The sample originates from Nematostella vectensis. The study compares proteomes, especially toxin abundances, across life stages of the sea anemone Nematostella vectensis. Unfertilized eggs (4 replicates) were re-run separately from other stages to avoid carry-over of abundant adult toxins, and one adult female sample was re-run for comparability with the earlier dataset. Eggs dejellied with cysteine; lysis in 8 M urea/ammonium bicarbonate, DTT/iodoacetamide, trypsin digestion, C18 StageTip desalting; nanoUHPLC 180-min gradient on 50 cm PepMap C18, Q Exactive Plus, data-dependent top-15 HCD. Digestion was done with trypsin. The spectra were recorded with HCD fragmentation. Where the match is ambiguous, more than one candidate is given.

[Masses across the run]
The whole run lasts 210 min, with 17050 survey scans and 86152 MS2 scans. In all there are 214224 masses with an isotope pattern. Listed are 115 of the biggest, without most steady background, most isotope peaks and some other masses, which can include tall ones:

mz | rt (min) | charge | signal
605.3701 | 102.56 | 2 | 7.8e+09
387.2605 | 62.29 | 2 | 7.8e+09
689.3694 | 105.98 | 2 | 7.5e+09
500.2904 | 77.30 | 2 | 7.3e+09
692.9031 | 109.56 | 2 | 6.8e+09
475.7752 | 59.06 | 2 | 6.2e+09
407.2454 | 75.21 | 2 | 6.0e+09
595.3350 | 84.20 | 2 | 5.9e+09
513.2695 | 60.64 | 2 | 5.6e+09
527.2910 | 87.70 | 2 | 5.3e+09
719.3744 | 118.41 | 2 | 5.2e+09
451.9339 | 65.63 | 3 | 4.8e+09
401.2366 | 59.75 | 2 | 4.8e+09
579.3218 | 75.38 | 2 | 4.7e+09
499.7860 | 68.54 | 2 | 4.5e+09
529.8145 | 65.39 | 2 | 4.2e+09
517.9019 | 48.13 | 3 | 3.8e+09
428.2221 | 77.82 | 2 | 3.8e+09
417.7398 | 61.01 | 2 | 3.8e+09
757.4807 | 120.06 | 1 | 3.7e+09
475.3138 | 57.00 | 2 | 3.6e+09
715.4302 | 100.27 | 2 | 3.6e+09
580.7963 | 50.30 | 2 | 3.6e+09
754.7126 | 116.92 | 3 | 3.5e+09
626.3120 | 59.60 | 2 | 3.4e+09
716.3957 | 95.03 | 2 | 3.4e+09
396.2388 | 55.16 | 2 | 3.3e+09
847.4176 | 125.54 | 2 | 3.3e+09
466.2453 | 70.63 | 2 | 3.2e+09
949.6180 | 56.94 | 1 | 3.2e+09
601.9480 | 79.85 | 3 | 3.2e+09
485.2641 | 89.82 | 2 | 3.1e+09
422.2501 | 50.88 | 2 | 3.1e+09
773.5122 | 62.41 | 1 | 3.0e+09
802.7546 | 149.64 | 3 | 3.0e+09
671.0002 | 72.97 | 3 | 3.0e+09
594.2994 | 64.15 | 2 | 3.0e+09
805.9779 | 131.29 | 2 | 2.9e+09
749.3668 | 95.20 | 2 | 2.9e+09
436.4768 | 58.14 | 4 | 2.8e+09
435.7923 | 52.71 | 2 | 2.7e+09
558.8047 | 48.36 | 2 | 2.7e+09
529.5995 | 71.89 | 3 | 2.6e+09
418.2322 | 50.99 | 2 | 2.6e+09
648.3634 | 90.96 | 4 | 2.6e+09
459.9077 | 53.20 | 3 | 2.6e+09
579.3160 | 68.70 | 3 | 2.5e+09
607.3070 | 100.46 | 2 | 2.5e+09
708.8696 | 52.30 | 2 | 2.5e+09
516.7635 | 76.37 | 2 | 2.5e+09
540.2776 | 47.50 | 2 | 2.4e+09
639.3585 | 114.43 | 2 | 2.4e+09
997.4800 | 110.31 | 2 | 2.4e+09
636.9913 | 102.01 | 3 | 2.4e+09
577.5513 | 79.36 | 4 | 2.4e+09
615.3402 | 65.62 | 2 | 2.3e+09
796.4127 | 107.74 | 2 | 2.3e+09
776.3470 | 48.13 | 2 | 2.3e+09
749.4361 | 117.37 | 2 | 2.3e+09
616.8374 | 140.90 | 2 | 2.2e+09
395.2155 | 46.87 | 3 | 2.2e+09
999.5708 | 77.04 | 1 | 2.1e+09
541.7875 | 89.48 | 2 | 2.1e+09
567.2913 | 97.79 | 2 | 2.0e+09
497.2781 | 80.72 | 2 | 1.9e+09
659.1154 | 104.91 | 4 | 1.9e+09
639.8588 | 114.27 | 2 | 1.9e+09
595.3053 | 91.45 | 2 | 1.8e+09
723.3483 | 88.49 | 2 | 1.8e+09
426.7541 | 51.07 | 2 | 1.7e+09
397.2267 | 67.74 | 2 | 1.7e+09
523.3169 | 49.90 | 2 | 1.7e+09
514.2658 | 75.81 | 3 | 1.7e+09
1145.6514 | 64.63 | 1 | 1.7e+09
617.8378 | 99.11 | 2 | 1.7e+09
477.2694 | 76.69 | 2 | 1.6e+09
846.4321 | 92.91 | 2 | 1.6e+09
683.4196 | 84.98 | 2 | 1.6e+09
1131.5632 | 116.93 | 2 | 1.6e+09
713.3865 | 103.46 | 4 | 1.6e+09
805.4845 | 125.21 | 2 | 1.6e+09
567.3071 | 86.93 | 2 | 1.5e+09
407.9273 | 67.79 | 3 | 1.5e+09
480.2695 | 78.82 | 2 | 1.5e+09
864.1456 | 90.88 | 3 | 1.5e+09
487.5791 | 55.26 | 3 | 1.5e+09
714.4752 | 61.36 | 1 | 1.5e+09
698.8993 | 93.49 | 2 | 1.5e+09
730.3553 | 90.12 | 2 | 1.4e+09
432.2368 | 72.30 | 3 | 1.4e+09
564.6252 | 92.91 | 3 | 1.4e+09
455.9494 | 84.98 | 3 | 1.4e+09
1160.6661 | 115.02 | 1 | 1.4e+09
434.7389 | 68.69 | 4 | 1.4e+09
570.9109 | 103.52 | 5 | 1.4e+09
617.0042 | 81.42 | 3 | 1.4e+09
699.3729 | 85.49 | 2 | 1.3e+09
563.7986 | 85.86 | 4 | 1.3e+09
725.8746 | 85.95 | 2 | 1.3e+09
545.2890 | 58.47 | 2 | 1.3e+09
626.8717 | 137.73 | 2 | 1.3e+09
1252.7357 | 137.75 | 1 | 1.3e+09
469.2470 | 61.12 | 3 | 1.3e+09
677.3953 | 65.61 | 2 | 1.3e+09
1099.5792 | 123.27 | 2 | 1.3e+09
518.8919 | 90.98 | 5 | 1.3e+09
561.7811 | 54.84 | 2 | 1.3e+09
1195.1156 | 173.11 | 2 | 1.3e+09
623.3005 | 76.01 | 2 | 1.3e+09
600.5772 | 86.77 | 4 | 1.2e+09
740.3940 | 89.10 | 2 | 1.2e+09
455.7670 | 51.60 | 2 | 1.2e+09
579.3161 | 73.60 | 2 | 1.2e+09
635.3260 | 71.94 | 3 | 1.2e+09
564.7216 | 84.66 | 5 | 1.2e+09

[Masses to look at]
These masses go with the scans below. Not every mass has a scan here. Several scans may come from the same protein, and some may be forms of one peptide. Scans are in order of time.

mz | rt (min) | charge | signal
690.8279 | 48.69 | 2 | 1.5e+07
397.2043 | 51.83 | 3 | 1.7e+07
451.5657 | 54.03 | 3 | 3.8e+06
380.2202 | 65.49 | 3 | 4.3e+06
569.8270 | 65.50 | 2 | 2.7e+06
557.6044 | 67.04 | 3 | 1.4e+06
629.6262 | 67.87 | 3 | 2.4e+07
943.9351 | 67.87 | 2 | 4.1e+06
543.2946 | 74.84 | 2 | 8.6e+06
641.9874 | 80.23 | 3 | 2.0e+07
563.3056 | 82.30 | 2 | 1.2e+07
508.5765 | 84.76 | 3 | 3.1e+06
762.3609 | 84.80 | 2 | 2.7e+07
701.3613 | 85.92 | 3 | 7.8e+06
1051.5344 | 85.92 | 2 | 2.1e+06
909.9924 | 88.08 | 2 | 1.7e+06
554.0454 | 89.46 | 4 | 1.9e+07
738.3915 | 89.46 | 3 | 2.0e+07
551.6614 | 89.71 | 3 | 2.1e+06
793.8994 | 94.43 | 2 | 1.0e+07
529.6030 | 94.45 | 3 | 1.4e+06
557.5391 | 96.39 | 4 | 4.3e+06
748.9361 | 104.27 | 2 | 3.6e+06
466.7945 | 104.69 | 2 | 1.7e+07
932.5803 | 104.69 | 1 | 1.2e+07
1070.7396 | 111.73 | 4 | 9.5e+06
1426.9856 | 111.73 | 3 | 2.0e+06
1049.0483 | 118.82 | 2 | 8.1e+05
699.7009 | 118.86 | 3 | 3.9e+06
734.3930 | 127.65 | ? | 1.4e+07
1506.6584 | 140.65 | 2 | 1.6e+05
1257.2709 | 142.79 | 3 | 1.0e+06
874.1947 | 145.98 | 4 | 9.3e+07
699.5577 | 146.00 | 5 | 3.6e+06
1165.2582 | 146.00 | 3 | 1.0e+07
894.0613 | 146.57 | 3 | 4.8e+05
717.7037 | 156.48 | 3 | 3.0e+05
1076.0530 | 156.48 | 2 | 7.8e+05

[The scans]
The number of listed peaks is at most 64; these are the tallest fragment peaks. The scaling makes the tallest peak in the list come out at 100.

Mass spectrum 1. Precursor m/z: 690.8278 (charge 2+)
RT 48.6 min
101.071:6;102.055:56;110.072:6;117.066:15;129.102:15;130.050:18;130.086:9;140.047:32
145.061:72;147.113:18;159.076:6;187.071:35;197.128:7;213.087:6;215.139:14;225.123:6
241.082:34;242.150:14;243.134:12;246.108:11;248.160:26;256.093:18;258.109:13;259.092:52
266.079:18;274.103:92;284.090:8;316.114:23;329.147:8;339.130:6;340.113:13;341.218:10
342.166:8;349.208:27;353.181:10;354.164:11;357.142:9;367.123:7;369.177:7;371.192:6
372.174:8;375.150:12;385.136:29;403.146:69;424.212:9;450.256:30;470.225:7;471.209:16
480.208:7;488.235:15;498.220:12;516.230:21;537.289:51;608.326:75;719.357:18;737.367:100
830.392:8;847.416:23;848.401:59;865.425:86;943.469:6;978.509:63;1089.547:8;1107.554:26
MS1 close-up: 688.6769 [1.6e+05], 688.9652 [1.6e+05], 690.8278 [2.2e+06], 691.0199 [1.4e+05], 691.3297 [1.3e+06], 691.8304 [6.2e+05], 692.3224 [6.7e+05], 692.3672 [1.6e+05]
Marked peaks: imm Q 101.071 | imm E 102.055 | a2 117.066 | y1-H2O 129.102 | y1-NH3 130.086 | b2 145.061 | y1 147.113 | int(AS) 159.076 | int(GE) 187.071 | int(EL-CO) 215.139 | int(EL-H2O) 225.123 | int(EE-H2O) 241.082 | int(LQ) 242.150 | int(EL) 243.134 | a3 246.108 | y2 248.160 | b3-H2O 256.093 | int(QE) 258.109 | int(EE) 259.092 | b3 274.103 | int(GEE) 316.114 | int(QEA) 329.147 | y3 349.208 | int(ELQ-H2O) 353.181 | int(EEL-H2O) 354.164 | int(ELQ) 371.192 | int(EEL) 372.174 | a4 375.150 | b4-H2O 385.136 | b4 403.146 | y8-H2O++ 424.212 | y4 450.256 | a5 488.235 | b5-H2O 498.220 | b5 516.230 | y5 537.289 | y6 608.326 | y7-H2O 719.357 | y7 737.367 | y8-H2O 847.416 | y8-NH3 848.401 | y8 865.425 | y9 978.509 | y10-H2O 1089.547 | y10 1107.554
Proposed peptide: SGEELQEASTTTK (confidence 99%)

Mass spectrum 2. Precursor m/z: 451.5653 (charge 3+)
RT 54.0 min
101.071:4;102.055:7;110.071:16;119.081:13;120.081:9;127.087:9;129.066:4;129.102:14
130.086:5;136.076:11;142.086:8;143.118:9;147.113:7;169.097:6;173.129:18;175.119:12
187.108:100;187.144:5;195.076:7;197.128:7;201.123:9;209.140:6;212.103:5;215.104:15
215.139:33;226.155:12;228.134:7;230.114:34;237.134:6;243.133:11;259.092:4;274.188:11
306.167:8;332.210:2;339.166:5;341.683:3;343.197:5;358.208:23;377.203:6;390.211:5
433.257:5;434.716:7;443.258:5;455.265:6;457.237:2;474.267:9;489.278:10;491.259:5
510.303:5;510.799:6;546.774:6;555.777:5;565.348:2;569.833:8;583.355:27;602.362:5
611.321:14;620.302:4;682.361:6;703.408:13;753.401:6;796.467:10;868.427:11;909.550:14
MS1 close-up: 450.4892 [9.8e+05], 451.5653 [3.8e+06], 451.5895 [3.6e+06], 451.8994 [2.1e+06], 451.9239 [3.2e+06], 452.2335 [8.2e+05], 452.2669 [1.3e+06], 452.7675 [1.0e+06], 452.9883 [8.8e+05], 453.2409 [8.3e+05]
Marked peaks: imm E 102.055 | imm H 110.071 | y1 175.119 | a2 215.139 | b2 243.133 | y2 274.188 | y5++ 306.167 | y6++ 341.683 | y7++ 377.203 | y8++ 434.716 | y4-NH3 457.237 | y4 474.267 | y9++ 491.259 | y10-H2O++ 546.774 | y10++ 555.777 | y5 611.321 | y11++ 620.302 | y6 682.361 | y7 753.401 | y8 868.427
Proposed peptide: LEELDAAHAEVR (confidence 99%)

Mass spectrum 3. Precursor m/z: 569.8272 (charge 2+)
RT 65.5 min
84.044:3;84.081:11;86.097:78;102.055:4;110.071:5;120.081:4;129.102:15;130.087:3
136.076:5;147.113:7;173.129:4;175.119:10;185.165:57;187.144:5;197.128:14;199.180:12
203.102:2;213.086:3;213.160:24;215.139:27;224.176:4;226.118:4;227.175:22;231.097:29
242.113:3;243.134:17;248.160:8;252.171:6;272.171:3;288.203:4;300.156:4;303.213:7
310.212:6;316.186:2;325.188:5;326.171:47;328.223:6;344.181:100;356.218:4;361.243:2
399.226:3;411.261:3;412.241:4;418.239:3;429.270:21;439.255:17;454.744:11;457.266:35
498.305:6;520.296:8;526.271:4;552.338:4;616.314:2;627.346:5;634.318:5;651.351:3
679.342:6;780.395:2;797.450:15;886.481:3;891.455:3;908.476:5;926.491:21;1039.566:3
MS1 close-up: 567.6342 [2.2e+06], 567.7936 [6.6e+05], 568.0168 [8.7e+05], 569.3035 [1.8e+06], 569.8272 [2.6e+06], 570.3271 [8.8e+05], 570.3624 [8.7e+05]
Marked peaks: imm E-H2O 84.044 | imm K-NH3 84.081 | imm L/I 86.097 | imm E 102.055 | imm H 110.071 | y1-H2O 129.102 | y1-NH3 130.087 | y1 147.113 | a2 185.165 | b2 213.160 | y2 248.160 | int(LEG) 300.156 | y3 361.243 | b4 399.226 | y8-H2O++ 454.744 | y4 498.305 | y9++ 520.296 | y5 627.346 | y7 797.450 | y8-H2O 908.476 | y8 926.491 | y9 1039.566
Proposed peptide: VLEGLEHLTK (confidence 99%)

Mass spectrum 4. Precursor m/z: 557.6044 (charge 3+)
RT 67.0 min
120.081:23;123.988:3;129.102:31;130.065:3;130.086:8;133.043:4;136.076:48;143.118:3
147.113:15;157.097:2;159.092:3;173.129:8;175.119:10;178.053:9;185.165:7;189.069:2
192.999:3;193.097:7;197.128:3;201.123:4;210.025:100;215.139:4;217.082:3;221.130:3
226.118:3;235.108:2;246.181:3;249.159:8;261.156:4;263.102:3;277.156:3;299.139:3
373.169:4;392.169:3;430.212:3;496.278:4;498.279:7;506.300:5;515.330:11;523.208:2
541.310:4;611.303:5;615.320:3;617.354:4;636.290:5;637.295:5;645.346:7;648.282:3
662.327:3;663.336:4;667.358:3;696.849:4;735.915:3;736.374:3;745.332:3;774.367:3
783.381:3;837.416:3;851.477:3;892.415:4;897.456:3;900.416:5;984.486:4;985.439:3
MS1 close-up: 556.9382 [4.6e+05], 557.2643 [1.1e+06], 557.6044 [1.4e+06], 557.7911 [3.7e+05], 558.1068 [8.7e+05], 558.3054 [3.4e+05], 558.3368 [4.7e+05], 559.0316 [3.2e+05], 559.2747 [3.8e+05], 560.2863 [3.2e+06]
Marked peaks: y1-H2O 129.102 | y1-NH3 130.086 | imm Y 136.076 | y1 147.113 | y2 246.181 | y4 496.278 | b4 506.300 | y5 611.303 | y6 774.367
Proposed peptide: KLTYYGGNYDSYVK (confidence 90%)

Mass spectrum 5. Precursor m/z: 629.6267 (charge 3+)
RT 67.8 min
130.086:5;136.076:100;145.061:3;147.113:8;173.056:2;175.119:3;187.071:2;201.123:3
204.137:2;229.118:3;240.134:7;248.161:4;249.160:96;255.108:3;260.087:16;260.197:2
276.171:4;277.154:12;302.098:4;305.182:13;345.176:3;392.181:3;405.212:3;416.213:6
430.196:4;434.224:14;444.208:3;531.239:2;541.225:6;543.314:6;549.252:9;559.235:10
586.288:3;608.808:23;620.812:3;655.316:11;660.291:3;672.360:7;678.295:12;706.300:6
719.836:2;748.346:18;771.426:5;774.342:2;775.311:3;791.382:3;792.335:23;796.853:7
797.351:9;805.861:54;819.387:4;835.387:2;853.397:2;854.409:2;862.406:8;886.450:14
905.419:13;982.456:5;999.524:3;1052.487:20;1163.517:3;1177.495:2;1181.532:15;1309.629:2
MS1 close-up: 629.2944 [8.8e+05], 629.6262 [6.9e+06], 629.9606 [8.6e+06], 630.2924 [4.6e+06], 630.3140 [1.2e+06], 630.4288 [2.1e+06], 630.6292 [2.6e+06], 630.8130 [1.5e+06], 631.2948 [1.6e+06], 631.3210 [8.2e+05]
Marked peaks: y1-NH3 130.086 | imm Y 136.076 | int(DG-CO) 145.061 | y1 147.113 | int(DG) 173.056 | int(GE) 187.071 | int(ID-CO) 201.123 | int(ID) 229.118 | y2 248.161 | a2 249.160 | b2 277.154 | int(DGE) 302.098 | y3 305.182 | b3 392.181 | int(KEF) 405.212 | y4-H2O 416.213 | int(DGEK) 430.196 | y4 434.224 | y8-H2O++ 444.208 | y5-H2O 531.239 | y5 549.252 | y11++ 655.316 | y6 678.295 | y12++ 719.836 | y13++ 748.346 | y7-NH3 775.311 | y7 792.335 | y14-H2O++ 796.853 | y14-NH3++ 797.351 | y14++ 805.861 | b7 835.387 | y15-H2O++ 853.397 | y15++ 862.406 | y8 905.419 | b8 982.456 | y9 1052.487 | y10-H2O 1163.517 | y10 1181.532 | y11 1309.629
Proposed peptide: YIDGEKEFLNEDEGTK (confidence 99%)

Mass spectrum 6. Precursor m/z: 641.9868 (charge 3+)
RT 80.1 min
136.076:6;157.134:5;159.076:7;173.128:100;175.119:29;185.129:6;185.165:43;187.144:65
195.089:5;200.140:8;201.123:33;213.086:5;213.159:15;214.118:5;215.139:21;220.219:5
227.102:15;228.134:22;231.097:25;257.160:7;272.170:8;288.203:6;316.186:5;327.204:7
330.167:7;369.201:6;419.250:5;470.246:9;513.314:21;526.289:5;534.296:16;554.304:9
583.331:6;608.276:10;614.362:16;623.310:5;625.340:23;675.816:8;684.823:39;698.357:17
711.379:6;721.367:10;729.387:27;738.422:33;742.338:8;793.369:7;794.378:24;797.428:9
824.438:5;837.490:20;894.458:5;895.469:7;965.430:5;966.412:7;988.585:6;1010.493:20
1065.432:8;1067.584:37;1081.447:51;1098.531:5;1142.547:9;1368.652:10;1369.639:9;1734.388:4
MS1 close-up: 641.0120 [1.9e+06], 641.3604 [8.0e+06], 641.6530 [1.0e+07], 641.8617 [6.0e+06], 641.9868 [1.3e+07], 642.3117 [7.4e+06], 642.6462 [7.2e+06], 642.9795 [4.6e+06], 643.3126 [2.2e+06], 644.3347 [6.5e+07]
Marked peaks: y1 175.119 | a2 185.165 | b2 213.159 | b3 327.204 | int(DLT) 330.167 | y3 369.201 | y4 470.246 | y5 583.331 | y12-H2O++ 675.816 | y12++ 684.823 | y6 698.357 | y13++ 742.338 | y7 797.428 | y10 1142.547 | y12 1368.652
Proposed peptide: IVNLDPETEDVDLTHGR selected as M+1 (confidence 99%)

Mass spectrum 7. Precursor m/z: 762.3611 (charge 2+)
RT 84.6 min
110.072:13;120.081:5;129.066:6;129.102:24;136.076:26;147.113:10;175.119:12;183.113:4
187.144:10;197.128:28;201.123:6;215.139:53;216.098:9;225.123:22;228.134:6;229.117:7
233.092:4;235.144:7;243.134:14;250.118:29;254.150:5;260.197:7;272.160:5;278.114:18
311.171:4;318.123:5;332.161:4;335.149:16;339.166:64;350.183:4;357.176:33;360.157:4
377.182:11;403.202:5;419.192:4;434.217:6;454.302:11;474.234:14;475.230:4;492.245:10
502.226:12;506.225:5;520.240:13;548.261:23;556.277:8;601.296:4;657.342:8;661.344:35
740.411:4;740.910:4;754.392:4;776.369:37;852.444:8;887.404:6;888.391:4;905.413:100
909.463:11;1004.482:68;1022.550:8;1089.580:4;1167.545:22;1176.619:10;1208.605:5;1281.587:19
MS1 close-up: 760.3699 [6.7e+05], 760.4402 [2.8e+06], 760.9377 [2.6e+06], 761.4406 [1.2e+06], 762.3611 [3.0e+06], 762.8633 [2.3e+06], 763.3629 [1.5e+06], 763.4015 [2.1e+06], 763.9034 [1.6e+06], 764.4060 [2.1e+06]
Marked peaks: imm Y 136.076 | y1 175.119 | int(VE-CO) 201.123 | a2 215.139 | b2-H2O 225.123 | int(IN) 228.134 | int(VE) 229.117 | b2 243.134 | int(NY-CO) 250.118 | int(NY) 278.114 | y2-NH3 318.123 | y2 335.149 | b3-H2O 339.166 | b3 357.176 | int(NYV) 377.182 | y3 434.217 | a4 492.245 | b4-H2O 502.226 | int(NYVE) 506.225 | b4 520.240 | y4 548.261 | b5-H2O 601.296 | y5 661.344 | y6 776.369 | y7-H2O 887.404 | y7-NH3 888.391 | y7 905.413 | y8 1004.482 | y9 1167.545 | y10 1281.587
Proposed peptide: EINYVEDINVC[Carbamidomethyl]R (confidence 99%)

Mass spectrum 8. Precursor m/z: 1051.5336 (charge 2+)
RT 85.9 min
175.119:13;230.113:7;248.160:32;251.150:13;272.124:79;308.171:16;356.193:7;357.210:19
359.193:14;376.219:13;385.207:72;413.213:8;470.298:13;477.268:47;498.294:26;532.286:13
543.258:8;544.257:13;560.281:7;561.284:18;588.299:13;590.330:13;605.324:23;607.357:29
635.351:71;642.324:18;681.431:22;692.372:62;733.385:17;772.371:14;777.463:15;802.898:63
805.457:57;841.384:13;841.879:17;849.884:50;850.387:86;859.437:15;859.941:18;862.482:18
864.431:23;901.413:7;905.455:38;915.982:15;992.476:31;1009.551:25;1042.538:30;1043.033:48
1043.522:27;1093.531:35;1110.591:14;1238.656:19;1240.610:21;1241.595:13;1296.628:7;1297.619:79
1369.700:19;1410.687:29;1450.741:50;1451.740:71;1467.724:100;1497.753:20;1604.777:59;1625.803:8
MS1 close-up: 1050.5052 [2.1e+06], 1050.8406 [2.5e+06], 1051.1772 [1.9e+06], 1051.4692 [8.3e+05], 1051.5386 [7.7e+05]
Marked peaks: int(QT) 230.113 | y2 248.160 | int(LH) 251.150 | b3 272.124 | int(LHG) 308.171 | y3-NH3 359.193 | y3 376.219 | b4 385.207 | a5 470.298 | y4 477.268 | b5 498.294 | y5-NH3 588.299 | y5 605.324 | a6 607.357 | b6 635.351 | b7 692.372 | y6 733.385 | a8 777.463 | y15++ 802.898 | b8 805.457 | y16++ 859.437 | y16++ isotope 859.941 | b9 862.482 | y7 864.431 | y17++ 915.982 | y9 992.476 | b10 1009.551 | prec-H2O++ 1042.538 | prec-NH3++ 1043.033 | y10 1093.531 | b11 1110.591 | b13 1238.656 | y11 1240.610 | y12 1297.619 | b14 1369.700 | y13 1410.687 | y14 1467.724 | b15 1497.753 | y15 1604.777 | b16 1625.803
Proposed peptide: AAEILHGLGFTGAMQQTQTK (confidence 99%)

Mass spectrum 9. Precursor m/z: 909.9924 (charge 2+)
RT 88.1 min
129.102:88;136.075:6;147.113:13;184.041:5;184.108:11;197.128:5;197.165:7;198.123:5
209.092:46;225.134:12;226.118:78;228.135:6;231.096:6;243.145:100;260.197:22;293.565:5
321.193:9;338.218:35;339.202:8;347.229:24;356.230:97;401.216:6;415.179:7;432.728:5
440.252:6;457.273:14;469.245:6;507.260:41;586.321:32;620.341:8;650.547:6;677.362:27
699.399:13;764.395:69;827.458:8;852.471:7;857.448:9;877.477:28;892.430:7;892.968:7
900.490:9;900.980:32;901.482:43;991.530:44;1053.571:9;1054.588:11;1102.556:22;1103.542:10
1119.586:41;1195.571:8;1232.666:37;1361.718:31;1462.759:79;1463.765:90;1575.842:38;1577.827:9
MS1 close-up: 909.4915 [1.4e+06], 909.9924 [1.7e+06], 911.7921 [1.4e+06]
Marked peaks: y1-H2O 129.102 | y1 147.113 | b2-H2O 225.134 | b2-NH3 226.118 | int(NL) 228.135 | int(TE) 231.096 | b2 243.145 | y2 260.197 | b3-H2O 338.218 | b3-NH3 339.202 | y3 347.229 | b3 356.230 | b4-NH3 440.252 | b4 457.273 | y4 507.260 | b5 586.321 | y5 620.341 | y6 677.362 | b6 699.399 | y7 764.395 | b7 827.458 | y15++ 852.471 | y8 877.477 | prec-H2O++ 900.490 | prec-NH3++ 900.980 | prec-NH3++ isotope 901.482 | y9 991.530 | b9 1054.588 | y10-NH3 1102.556 | y10 1119.586 | y11 1232.666 | y12 1361.718 | y13 1462.759 | y13 isotope 1463.765 | y14 1575.842
Proposed peptide: NKITELQNLSGLC[Carbamidomethyl]SLK selected as M+1 (confidence 99%)

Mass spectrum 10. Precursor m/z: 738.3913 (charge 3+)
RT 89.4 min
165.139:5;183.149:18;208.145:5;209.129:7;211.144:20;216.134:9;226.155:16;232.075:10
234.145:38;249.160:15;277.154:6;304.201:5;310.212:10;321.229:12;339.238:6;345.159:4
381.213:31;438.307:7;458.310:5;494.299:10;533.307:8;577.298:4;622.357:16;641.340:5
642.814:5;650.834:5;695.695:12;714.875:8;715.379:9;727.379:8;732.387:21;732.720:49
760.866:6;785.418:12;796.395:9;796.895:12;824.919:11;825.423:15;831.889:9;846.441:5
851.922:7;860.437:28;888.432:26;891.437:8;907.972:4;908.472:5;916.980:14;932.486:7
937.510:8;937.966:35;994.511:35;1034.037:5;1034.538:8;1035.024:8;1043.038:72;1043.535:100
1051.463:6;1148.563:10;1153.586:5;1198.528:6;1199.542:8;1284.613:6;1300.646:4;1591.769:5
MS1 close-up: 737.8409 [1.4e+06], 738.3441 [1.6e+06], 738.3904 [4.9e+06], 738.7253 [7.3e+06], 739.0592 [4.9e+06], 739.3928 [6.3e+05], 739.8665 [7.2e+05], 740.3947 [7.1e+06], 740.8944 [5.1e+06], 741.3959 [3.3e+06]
Marked peaks: b2-H2O 208.145 | b2-NH3 209.129 | b4-NH3++ 211.144 | y2-H2O 216.134 | b2 226.155 | y2 234.145 | int(PLV) 310.212 | b3-H2O 321.229 | b3 339.238 | y3 381.213 | b4 438.307 | y4 494.299 | b9++ 533.307 | y6 622.357 | b11++ 641.340 | y18+++ 695.695 | b12++ 714.875 | b12++ isotope 715.379 | prec-H2O+++ 732.387 | prec-NH3+++ 732.720 | y7 785.418 | b14++ 824.919 | b14++ isotope 825.423 | y14++ 831.889 | b15-NH3++ 851.922 | b15++ 860.437 | y15++ 888.432 | b16-H2O++ 907.972 | b16-NH3++ 908.472 | b16++ 916.980 | y8 932.486 | y16++ 937.966 | y17++ 994.511 | b18++ 1034.037 | b18++ isotope 1034.538 | y18++ 1043.038 | y18++ isotope 1043.535 | y10 1148.563
Proposed peptide: KPLVINREDSEFYGALFSK (confidence 99%)

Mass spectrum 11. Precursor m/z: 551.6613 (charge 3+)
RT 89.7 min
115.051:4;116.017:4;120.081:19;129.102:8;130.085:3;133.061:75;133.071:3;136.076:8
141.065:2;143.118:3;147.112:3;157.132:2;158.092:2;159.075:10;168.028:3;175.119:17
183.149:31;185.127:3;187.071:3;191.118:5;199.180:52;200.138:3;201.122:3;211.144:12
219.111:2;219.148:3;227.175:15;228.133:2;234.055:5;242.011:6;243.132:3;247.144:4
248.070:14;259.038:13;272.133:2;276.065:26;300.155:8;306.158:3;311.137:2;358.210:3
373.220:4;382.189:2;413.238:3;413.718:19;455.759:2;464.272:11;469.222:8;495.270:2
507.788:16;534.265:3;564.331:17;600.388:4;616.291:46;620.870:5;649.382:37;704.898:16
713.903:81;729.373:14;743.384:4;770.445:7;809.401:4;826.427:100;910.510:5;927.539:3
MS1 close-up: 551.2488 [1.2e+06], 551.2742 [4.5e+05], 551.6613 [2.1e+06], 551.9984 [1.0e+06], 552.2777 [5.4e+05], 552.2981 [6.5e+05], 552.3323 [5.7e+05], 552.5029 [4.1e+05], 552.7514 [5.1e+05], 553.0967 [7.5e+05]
Marked peaks: y1-NH3 158.092 | y1 175.119 | a2 199.180 | b2 227.175 | int(IEG) 300.155 | b4 413.238 | y8-NH3++ 455.759 | y8++ 464.272 | y9++ 507.788 | y10++ 564.331 | y5 600.388 | y11++ 620.870 | y12++ 649.382 | y13-H2O++ 704.898 | y13++ 713.903 | y14++ 770.445 | y8-NH3 910.510 | y8 927.539
Proposed peptide: LIEGLLSPTEGIVRR (confidence 99%)

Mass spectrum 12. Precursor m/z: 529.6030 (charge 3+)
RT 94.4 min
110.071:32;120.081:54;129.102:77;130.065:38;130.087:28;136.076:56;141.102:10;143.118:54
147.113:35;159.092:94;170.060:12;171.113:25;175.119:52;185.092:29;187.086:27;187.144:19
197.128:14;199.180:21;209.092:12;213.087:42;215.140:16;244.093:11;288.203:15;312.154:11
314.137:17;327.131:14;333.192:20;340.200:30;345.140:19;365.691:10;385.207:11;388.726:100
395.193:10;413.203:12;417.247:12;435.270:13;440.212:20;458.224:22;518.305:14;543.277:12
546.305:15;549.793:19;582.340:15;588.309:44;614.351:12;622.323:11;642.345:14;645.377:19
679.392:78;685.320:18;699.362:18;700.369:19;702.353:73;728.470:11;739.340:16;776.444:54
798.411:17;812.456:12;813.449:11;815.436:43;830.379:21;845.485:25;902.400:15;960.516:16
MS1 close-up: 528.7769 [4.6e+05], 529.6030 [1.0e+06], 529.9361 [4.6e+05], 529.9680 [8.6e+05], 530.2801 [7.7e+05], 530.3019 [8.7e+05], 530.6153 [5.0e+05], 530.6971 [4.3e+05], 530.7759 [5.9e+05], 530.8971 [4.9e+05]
Marked peaks: imm W 159.092 | y1 175.119 | b2 244.093 | b3-H2O 327.131 | b3 345.140 | y3 417.247 | b4-H2O 440.212 | b4 458.224 | y5 588.309 | y6-NH3 685.320 | y6 702.353 | y7-NH3 798.411 | y7 815.436
Proposed peptide: QDTLWQLNGNLER (confidence 99%)

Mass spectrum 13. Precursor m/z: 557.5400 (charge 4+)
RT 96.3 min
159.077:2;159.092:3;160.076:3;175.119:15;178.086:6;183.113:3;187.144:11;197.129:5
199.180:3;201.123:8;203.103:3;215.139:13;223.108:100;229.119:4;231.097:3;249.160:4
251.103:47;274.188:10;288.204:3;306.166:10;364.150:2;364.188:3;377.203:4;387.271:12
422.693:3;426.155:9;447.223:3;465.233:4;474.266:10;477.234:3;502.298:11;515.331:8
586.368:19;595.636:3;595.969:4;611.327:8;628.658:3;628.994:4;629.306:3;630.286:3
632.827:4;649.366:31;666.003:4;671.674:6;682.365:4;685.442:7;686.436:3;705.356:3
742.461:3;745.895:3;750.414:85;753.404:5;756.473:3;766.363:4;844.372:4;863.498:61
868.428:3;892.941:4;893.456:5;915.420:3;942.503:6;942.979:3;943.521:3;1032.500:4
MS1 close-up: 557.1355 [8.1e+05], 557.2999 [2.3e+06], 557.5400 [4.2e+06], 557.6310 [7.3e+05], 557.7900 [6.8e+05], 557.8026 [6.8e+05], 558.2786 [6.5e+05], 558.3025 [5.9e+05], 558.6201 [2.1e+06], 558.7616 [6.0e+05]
Compared with scan 2, the neutral mass is about 874.46 Da heavier. Recurring here: scan 2's y2, y4, y5, y5++, y6, y7, y7++ and y8.
Marked peaks: y1 175.119 | a2 187.144 | b2-H2O 197.129 | b2 215.139 | y2 274.188 | y5++ 306.166 | y7++ 377.203 | y4 474.266 | y15+++ 595.636 | y15+++ isotope 595.969 | y5 611.327 | y16+++ 628.658 | y16+++ isotope 628.994 | y17+++ 671.674 | y6 682.365 | y18+++ 705.356 | y13-H2O++ 745.895 | y7 753.404 | y8 868.428 | y15++ 892.941
Proposed peptide: LTEVFERLEELDAAHAEVR (confidence 99%)
Likely also present: SYITFDIVR [z=2] - b2 251.103 | b3 364.188 | y3 387.271 | b4 465.233 | y4 502.298 | y5 649.366 | y6 750.414 | y7 863.498

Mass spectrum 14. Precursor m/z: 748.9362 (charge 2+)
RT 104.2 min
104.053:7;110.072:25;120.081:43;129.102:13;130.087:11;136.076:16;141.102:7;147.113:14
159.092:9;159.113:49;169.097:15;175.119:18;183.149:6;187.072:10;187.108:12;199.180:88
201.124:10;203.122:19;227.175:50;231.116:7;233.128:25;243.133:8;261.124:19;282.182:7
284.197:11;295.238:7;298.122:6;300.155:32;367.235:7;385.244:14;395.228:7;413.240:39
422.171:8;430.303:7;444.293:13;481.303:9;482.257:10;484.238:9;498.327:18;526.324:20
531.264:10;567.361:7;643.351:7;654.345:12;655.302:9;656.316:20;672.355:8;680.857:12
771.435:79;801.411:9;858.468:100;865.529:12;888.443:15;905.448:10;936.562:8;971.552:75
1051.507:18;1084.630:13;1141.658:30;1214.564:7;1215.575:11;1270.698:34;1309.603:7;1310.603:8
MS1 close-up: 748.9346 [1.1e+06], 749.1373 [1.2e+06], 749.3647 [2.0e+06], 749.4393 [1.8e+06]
Against scan 11, the neutral mass is about 156.10 Da lighter. Shared peaks include that scan's b2, b4 and y1. Moved by the same mass: scan 11's y5 to 444.293 (y4 here), y8 to 771.435 (y7 here).
Marked peaks: y1 175.119 | int(EG) 187.072 | a2 199.180 | int(LS) 201.124 | b2 227.175 | int(IE) 243.133 | int(GLL) 284.197 | int(IEG) 300.155 | a4 385.244 | b4-H2O 395.228 | b4 413.240 | y4 444.293 | a5 498.327 | b5 526.324 | y7 771.435 | y8 858.468 | y9 971.552 | y10 1084.630 | y11 1141.658 | y12 1270.698
Proposed peptide: LIEGLLSPTEGIVR (confidence 99%)

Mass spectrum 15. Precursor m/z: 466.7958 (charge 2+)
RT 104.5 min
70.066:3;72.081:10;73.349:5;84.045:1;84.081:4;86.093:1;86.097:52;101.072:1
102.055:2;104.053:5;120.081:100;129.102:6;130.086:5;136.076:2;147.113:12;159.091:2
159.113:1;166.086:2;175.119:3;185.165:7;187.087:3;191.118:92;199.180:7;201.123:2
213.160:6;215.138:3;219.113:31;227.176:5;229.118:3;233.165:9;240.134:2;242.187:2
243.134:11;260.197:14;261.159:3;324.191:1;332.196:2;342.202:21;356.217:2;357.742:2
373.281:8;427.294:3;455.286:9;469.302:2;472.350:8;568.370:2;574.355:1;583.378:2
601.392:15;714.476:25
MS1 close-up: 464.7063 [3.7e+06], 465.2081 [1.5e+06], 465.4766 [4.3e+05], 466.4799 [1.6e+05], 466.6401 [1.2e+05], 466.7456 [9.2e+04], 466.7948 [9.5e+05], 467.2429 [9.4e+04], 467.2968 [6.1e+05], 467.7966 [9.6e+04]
Marked peaks: imm V 72.081 | imm E-H2O 84.045 | imm K-NH3 84.081 | imm L/I 86.097 | imm E 102.055 | imm F 120.081 | y1-H2O 129.102 | y1-NH3 130.086 | y1 147.113 | int(VL-CO) 185.165 | a2 191.118 | int(LL-CO) 199.180 | int(EV-CO) 201.123 | int(VL) 213.160 | int(LE-CO) 215.138 | b2 219.113 | int(LL) 227.176 | int(EV) 229.118 | int(FL-CO) 233.165 | y2-H2O 242.187 | int(LE) 243.134 | y2 260.197 | int(FL) 261.159 | int(LEV-H2O) 324.191 | b3 332.196 | int(LEV) 342.202 | y6++ 357.742 | y3 373.281 | int(LEVL) 455.286 | y4 472.350 | y5-H2O 583.378 | y5 601.392 | y6 714.476
Proposed peptide: AFLEVLLK (confidence 99%)

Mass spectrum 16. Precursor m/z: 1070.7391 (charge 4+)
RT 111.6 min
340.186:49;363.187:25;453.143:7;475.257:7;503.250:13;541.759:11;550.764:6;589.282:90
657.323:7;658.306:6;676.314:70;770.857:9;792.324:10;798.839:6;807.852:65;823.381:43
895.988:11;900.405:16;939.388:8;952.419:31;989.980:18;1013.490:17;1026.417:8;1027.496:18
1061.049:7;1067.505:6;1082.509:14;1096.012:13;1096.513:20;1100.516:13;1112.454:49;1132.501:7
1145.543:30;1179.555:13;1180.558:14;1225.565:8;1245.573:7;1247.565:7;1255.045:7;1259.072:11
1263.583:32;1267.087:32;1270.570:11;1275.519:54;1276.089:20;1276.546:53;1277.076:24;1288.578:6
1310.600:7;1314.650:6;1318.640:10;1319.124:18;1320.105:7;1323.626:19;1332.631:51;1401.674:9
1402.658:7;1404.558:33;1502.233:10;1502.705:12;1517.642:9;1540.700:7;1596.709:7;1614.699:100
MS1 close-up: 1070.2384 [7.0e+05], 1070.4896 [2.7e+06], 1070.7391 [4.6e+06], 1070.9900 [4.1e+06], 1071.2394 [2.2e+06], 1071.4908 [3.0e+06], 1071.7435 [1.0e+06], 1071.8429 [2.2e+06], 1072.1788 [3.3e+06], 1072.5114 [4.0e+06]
Marked peaks: int(PLE) 340.186 | y3 363.187 | int(EYC[Carbamidomethyl]) 453.143 | int(YPLT) 475.257 | int(PLEY) 503.250 | b11-H2O++ 541.759 | b11++ 550.764 | y5 589.282 | b7 657.323 | y6-H2O 658.306 | y6 676.314 | int(PLEYC[Carbamidomethyl]E) 792.324 | y13-H2O++ 798.839 | y13++ 807.852 | y7 823.381 | b9 900.405 | y8 952.419 | b10 1013.490 | b19++ 1067.505 | b11-H2O 1082.509 | b20++ 1096.012 | b20++ isotope 1096.513 | b11 1100.516 | y9 1112.454 | b21++ 1145.543 | b22++ 1225.565 | b12-H2O 1245.573 | b12 1263.583 | b23-H2O++ 1267.087 | y10 1275.519 | b23++ 1276.089 | b24-H2O++ 1323.626 | b24++ 1332.631 | y11 1404.558 | y12 1517.642 | y13 1614.699
Proposed peptide: GIAGDKDENISYPLTVHYC[Carbamidomethyl]GVC[Carbamidomethyl]TLPLEYC[Carbamidomethyl]EFSPESEK selected as M+2 (confidence 99%)

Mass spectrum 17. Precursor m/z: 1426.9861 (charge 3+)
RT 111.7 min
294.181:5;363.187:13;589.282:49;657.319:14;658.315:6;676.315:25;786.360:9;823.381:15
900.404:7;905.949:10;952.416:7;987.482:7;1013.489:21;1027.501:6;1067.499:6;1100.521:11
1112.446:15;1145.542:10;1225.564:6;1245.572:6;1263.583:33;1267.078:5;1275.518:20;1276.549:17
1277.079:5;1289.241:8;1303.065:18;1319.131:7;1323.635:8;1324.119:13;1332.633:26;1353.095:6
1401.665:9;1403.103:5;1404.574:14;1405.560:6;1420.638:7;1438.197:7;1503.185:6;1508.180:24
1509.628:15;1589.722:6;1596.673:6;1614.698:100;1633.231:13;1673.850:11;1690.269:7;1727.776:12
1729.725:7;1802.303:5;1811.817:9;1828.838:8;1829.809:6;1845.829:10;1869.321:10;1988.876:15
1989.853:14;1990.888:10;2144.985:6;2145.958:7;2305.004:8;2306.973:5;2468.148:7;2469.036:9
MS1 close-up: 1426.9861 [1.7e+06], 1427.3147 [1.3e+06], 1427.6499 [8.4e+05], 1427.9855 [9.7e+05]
Marked peaks: y3 363.187 | y5 589.282 | b7 657.319 | y6 676.315 | b8 786.360 | y7 823.381 | b9 900.404 | b17++ 905.949 | y8 952.416 | b18++ 987.482 | b10 1013.489 | b19++ 1067.499 | b11 1100.521 | y9 1112.446 | b21++ 1145.542 | b22++ 1225.564 | b12-H2O 1245.572 | b12 1263.583 | b23-H2O++ 1267.078 | y10 1275.518 | y21++ 1303.065 | b24-NH3++ 1324.119 | b24++ 1332.633 | y23++ 1403.103 | y11 1404.574 | prec-H2O+++ 1420.638 | y25++ 1508.180 | y26++ 1589.722 | y13-H2O 1596.673 | y13 1614.698 | y27++ 1633.231 | b16 1673.850 | y14 1727.776 | y30-H2O++ 1802.303 | y15-NH3 1811.817 | y15 1828.838 | y16 1988.876 | y19 2305.004
Proposed peptide: GIAGDKDENISYPLTVHYC[Carbamidomethyl]GVC[Carbamidomethyl]TLPLEYC[Carbamidomethyl]EFSPESEK selected as M+1 (confidence 99%)

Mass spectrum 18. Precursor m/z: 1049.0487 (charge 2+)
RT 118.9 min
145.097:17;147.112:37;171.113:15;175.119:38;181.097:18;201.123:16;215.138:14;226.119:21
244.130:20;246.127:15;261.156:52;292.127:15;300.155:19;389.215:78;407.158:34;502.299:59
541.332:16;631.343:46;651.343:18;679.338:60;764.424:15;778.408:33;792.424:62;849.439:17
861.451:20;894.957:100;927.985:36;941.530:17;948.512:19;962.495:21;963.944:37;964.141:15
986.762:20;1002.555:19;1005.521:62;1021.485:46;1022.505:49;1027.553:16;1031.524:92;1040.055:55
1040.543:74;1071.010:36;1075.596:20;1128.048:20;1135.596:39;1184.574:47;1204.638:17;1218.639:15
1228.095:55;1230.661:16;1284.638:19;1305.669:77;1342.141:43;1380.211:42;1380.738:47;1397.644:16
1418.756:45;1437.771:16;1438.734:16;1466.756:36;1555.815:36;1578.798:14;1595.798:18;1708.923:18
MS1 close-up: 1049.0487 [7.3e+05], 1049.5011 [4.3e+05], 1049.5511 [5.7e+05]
Marked peaks: y1 147.112 | int(GL) 171.113 | a2 215.138 | y2-NH3 244.130 | y2 261.156 | b3 300.155 | y4 389.215 | y5 502.299 | y6 631.343 | a6 651.343 | b6 679.338 | y14++ 778.408 | b7 792.424 | y8 861.451 | y17++ 927.985 | y9 962.495 | b9 1022.505 | prec-H2O++ 1040.055 | prec-NH3++ 1040.543 | b10 1135.596 | y11 1204.638 | b11-H2O 1218.639 | y12 1305.669 | y13 1418.756 | b13 1466.756 | y14 1555.815 | b14 1595.798
Proposed peptide: IEGLEHLTELTMVELGANK (confidence 99%)

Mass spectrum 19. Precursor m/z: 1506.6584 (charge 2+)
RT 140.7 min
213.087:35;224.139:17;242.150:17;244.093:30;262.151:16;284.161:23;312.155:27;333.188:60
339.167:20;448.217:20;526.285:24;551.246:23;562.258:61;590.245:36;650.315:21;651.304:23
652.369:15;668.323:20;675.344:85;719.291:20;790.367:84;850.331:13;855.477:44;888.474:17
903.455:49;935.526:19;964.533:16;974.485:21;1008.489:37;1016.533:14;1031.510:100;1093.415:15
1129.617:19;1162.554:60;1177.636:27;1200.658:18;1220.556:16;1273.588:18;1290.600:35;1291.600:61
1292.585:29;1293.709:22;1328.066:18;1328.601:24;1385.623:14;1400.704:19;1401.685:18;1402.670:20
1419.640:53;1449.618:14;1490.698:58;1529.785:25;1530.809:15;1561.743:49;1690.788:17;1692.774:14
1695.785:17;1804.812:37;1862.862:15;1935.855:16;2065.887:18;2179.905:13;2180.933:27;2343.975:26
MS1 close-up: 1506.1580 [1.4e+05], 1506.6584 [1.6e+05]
Marked peaks: int(PD) 213.087 | int(GAL) 242.150 | b2 244.093 | y2 262.151 | int(PDV) 312.155 | y3 333.188 | b3-H2O 339.167 | y4 448.217 | b5-H2O 551.246 | y5 562.258 | int(PDVYD) 590.245 | b6-H2O 650.315 | b6-NH3 651.304 | b6 668.323 | y6 675.344 | int(PDVYDE) 719.291 | y7 790.367 | y8 903.455 | y9 974.485 | y10 1031.510 | y11 1162.554 | y12-NH3 1273.588 | y12 1290.600 | y12 isotope 1291.600 | y13 1419.640 | y14 1490.698 | y15 1561.743 | y16 1690.788 | y17 1804.812 | y18 1935.855 | y20 2179.905
Proposed peptide: ENLPDVYDEMNEAAEQMGALDINDASR selected as M+2 (confidence 98%)

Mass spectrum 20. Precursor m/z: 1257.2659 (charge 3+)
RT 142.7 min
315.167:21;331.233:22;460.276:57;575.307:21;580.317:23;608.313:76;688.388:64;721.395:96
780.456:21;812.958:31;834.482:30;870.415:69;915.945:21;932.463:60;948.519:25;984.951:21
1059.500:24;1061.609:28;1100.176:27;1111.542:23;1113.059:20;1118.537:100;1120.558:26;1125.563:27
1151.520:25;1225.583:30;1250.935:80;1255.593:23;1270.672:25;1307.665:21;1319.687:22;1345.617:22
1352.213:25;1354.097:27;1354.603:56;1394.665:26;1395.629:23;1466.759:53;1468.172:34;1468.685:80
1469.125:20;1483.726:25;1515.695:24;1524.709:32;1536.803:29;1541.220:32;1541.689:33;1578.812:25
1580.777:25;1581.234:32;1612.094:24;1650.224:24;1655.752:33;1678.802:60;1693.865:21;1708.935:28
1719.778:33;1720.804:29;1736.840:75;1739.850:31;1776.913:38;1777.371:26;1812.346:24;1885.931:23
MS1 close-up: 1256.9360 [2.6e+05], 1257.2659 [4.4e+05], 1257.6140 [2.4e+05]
Marked peaks: b3 315.167 | y3 331.233 | y4 460.276 | y5 575.307 | a6 580.317 | b6 608.313 | y6 688.388 | b7 721.395 | b8 834.482 | y14++ 870.415 | y8 932.463 | b9 948.519 | b10 1061.609 | y9 1118.537 | prec-H2O+++ 1250.935 | y10 1255.593 | b12 1319.687 | y21++ 1354.603 | b13 1466.759 | y23++ 1468.172 | y23++ isotope 1468.685 | y24-H2O++ 1515.695 | y24++ 1524.709 | b25++ 1541.220 | y25++ 1581.234 | b28++ 1719.778 | y14 1739.850
Proposed peptide: ISNVGHLLNLEEFWFN[Deamidated]DNQLEHWEDLDELAK selected as M+1 (confidence 70%); else ISNVGHLLNLEEFWFNDN[Deamidated]QLEHWEDLDELAK selected as M+1 (confidence 10%); else ISNVGHLLNLEEFWFNDNQLEHWEDLDELAK selected as M+2 (confidence 5%)

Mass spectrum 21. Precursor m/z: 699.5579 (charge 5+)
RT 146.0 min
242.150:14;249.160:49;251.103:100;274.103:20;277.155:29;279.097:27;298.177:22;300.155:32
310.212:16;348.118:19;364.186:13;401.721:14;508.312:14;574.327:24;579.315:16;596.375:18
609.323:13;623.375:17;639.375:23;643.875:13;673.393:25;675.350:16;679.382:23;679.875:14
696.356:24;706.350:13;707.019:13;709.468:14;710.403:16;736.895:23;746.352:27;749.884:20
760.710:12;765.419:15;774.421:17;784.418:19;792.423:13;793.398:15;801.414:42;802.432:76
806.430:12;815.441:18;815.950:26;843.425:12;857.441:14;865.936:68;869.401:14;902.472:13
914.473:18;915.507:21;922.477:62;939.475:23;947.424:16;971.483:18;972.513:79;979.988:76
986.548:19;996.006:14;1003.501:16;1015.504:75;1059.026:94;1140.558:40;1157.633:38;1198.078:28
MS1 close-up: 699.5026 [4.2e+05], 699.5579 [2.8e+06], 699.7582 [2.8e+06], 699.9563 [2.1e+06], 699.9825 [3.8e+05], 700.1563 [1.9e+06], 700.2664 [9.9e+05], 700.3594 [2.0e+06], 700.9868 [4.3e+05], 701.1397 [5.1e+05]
Marked peaks: a2 249.160 | int(YS) 251.103 | int(SAD) 274.103 | b2 277.155 | int(DY) 279.097 | int(SPL) 298.177 | int(ALD) 300.155 | int(PLV) 310.212 | b3 364.186 | y4 508.312 | b5 574.327 | y10++ 579.315 | int(PLVELA) 623.375 | b6 673.393 | y12++ 679.382 | y19+++ 706.350 | y13++ 736.895 | y20+++ 760.710 | y6 774.421 | b7-H2O 784.418 | y14++ 801.414 | b7 802.432 | y7-H2O 857.441 | y15++ 865.936 | b8 915.507 | y16++ 922.477 | y17-NH3++ 971.483 | y8 972.513 | y17++ 979.988 | b9 986.548 | y18++ 1015.504 | y19++ 1059.026 | y20++ 1140.558 | y10 1157.633 | y21++ 1198.078
Proposed peptide: LYSPLVELALDYSADLEEDSIGKPTHEFTLK (confidence 99%)

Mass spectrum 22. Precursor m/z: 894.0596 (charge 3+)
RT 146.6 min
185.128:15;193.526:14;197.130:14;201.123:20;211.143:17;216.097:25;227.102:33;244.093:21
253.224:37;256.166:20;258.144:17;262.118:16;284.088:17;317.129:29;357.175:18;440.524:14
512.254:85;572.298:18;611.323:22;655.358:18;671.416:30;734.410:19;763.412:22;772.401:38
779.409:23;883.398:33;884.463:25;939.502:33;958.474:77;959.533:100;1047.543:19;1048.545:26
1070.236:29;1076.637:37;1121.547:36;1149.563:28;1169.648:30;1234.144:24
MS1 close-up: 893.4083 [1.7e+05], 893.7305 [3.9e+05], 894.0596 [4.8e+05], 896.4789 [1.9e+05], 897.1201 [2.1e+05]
Marked peaks: no assignments
Proposed peptide: unassigned

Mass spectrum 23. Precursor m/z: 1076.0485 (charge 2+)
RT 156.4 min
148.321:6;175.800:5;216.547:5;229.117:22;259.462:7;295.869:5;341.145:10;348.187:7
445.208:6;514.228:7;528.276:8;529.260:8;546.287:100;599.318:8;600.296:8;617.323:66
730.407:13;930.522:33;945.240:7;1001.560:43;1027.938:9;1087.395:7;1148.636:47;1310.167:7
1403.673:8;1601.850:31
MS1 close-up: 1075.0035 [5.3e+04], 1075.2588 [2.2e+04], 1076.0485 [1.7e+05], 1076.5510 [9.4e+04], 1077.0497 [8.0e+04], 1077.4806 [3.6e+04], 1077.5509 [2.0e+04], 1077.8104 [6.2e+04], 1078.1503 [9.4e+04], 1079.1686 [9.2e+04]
Marked peaks: b2 229.117 | int(PEN) 341.145 | y3 348.187 | b4-H2O 445.208 | y5-H2O 528.276 | y5-NH3 529.260 | y5 546.287 | y6-H2O 599.318 | y6-NH3 600.296 | y6 617.323 | y7 730.407 | y9 930.522 | y10 1001.560 | y11 1148.636 | b13-H2O 1403.673 | y15 1601.850
Proposed peptide: LDFSSPENLFASLIAPTSNK (confidence 90%)

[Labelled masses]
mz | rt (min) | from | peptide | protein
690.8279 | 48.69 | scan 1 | SGEELQEASTTTK | Bifunctional lysine-specific demethylase and histidyl-hydroxylase (A7SRW5)
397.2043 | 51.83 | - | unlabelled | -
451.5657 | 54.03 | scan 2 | LEELDAAHAEVR | ATP-binding cassette sub-family F member 2 (A7SFE5)
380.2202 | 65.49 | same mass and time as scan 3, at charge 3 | VLEGLEHLTK | Protein phosphatase 1 regulatory subunit 7 (A7RU20)
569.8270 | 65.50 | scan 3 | VLEGLEHLTK | Protein phosphatase 1 regulatory subunit 7 (A7RU20)
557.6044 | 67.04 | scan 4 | KLTYYGGNYDSYVK | ATP-binding cassette sub-family F member 2 (A7SFE5)
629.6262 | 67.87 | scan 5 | YIDGEKEFLNEDEGTK | Bifunctional lysine-specific demethylase and histidyl-hydroxylase (A7SRW5)
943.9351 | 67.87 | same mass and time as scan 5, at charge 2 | YIDGEKEFLNEDEGTK | Bifunctional lysine-specific demethylase and histidyl-hydroxylase (A7SRW5)
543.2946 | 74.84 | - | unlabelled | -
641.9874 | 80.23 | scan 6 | IVNLDPETEDVDLTHGR selected as M+1 | Protein phosphatase 1 regulatory subunit 7 (A7RU20)
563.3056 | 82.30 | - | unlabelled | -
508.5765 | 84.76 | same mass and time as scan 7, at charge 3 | EINYVEDINVC[Carbamidomethyl]R | Bifunctional lysine-specific demethylase and histidyl-hydroxylase (A7SRW5)
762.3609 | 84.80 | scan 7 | EINYVEDINVC[Carbamidomethyl]R | Bifunctional lysine-specific demethylase and histidyl-hydroxylase (A7SRW5)
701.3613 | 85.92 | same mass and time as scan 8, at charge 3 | AAEILHGLGFTGAMQQTQTK | ATP-binding cassette sub-family F member 2 (A7SFE5)
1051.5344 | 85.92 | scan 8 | AAEILHGLGFTGAMQQTQTK | ATP-binding cassette sub-family F member 2 (A7SFE5)
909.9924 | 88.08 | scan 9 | NKITELQNLSGLC[Carbamidomethyl]SLK selected as M+1 | Protein phosphatase 1 regulatory subunit 7 (A7RU20)
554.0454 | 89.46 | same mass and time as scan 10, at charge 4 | KPLVINREDSEFYGALFSK | Bifunctional lysine-specific demethylase and histidyl-hydroxylase (A7SRW5)
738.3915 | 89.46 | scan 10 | KPLVINREDSEFYGALFSK | Bifunctional lysine-specific demethylase and histidyl-hydroxylase (A7SRW5)
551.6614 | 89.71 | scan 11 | LIEGLLSPTEGIVRR | ATP-binding cassette sub-family F member 2 (A7SFE5)
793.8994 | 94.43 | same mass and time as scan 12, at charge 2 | QDTLWQLNGNLER | Bifunctional lysine-specific demethylase and histidyl-hydroxylase (A7SRW5)
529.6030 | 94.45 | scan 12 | QDTLWQLNGNLER | Bifunctional lysine-specific demethylase and histidyl-hydroxylase (A7SRW5)
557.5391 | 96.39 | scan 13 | LTEVFERLEELDAAHAEVR | ATP-binding cassette sub-family F member 2 (A7SFE5)
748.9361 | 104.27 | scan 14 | LIEGLLSPTEGIVR | ATP-binding cassette sub-family F member 2 (A7SFE5)
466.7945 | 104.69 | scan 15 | AFLEVLLK | Bifunctional lysine-specific demethylase and histidyl-hydroxylase (A7SRW5)
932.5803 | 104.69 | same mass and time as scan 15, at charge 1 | AFLEVLLK | Bifunctional lysine-specific demethylase and histidyl-hydroxylase (A7SRW5)
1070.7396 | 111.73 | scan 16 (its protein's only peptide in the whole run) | GIAGDKDENISYPLTVHYC[Carbamidomethyl]GVC[Carbamidomethyl]TLPLEYC[Carbamidomethyl]EFSPESEK selected as M+2 | Density-regulated protein (A7S4N9) (rests on one peptide)
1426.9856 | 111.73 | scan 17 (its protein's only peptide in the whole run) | GIAGDKDENISYPLTVHYC[Carbamidomethyl]GVC[Carbamidomethyl]TLPLEYC[Carbamidomethyl]EFSPESEK selected as M+1 | Density-regulated protein (A7S4N9) (rests on one peptide)
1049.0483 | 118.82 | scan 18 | IEGLEHLTELTMVELGANK | Protein phosphatase 1 regulatory subunit 7 (A7RU20)
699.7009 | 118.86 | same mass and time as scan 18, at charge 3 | IEGLEHLTELTMVELGANK | Protein phosphatase 1 regulatory subunit 7 (A7RU20)
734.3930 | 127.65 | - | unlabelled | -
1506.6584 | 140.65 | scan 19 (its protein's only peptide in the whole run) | ENLPDVYDEMNEAAEQMGALDINDASR selected as M+2 | Density-regulated protein (A7S4N9) (rests on one peptide)
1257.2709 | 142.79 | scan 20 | ISNVGHLLNLEEFWFN[Deamidated]DNQLEHWEDLDELAK selected as M+1 (uncertain) | Protein phosphatase 1 regulatory subunit 7 (A7RU20)
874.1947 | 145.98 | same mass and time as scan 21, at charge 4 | LYSPLVELALDYSADLEEDSIGKPTHEFTLK | Bifunctional lysine-specific demethylase and histidyl-hydroxylase (A7SRW5)
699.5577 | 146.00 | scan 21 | LYSPLVELALDYSADLEEDSIGKPTHEFTLK | Bifunctional lysine-specific demethylase and histidyl-hydroxylase (A7SRW5)
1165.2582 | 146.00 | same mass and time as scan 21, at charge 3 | LYSPLVELALDYSADLEEDSIGKPTHEFTLK | Bifunctional lysine-specific demethylase and histidyl-hydroxylase (A7SRW5)
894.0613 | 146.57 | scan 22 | unlabelled | -
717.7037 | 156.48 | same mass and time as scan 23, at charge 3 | LDFSSPENLFASLIAPTSNK | Bifunctional lysine-specific demethylase and histidyl-hydroxylase (A7SRW5)
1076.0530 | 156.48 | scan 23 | LDFSSPENLFASLIAPTSNK | Bifunctional lysine-specific demethylase and histidyl-hydroxylase (A7SRW5)

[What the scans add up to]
- Scans 1, 5, 7, 10, 12, 15, 21 and 23: 8 peptides of Bifunctional lysine-specific demethylase and histidyl-hydroxylase (NEMVEDRAFT_v1g230798, A7SRW5). These scans cover residues 26-58, 68-94, 97-124, 150-162 and 204-234 of its 269 residues.
- Scans 2, 4, 8, 11, 13 and 14: 6 peptides of ATP-binding cassette sub-family F member 2 (NEMVEDRAFT_v1g244883, A7SFE5). These scans cover residues 150-188, 263-276 and 403-417 of its 575 residues.
- Scans 3, 6, 9, 18 and 20: 5 peptides of Protein phosphatase 1 regulatory subunit 7 (NEMVEDRAFT_v1g181969, A7RU20). These scans cover residues 22-38, 130-148, 151-160, 169-184 and 240-270 of its 310 residues.
- Scans 16, 17 and 19: 2 peptides of Density-regulated protein (NEMVEDRAFT_v1g185620, A7S4N9). These scans cover residues 13-49 and 56-82 of its 188 residues.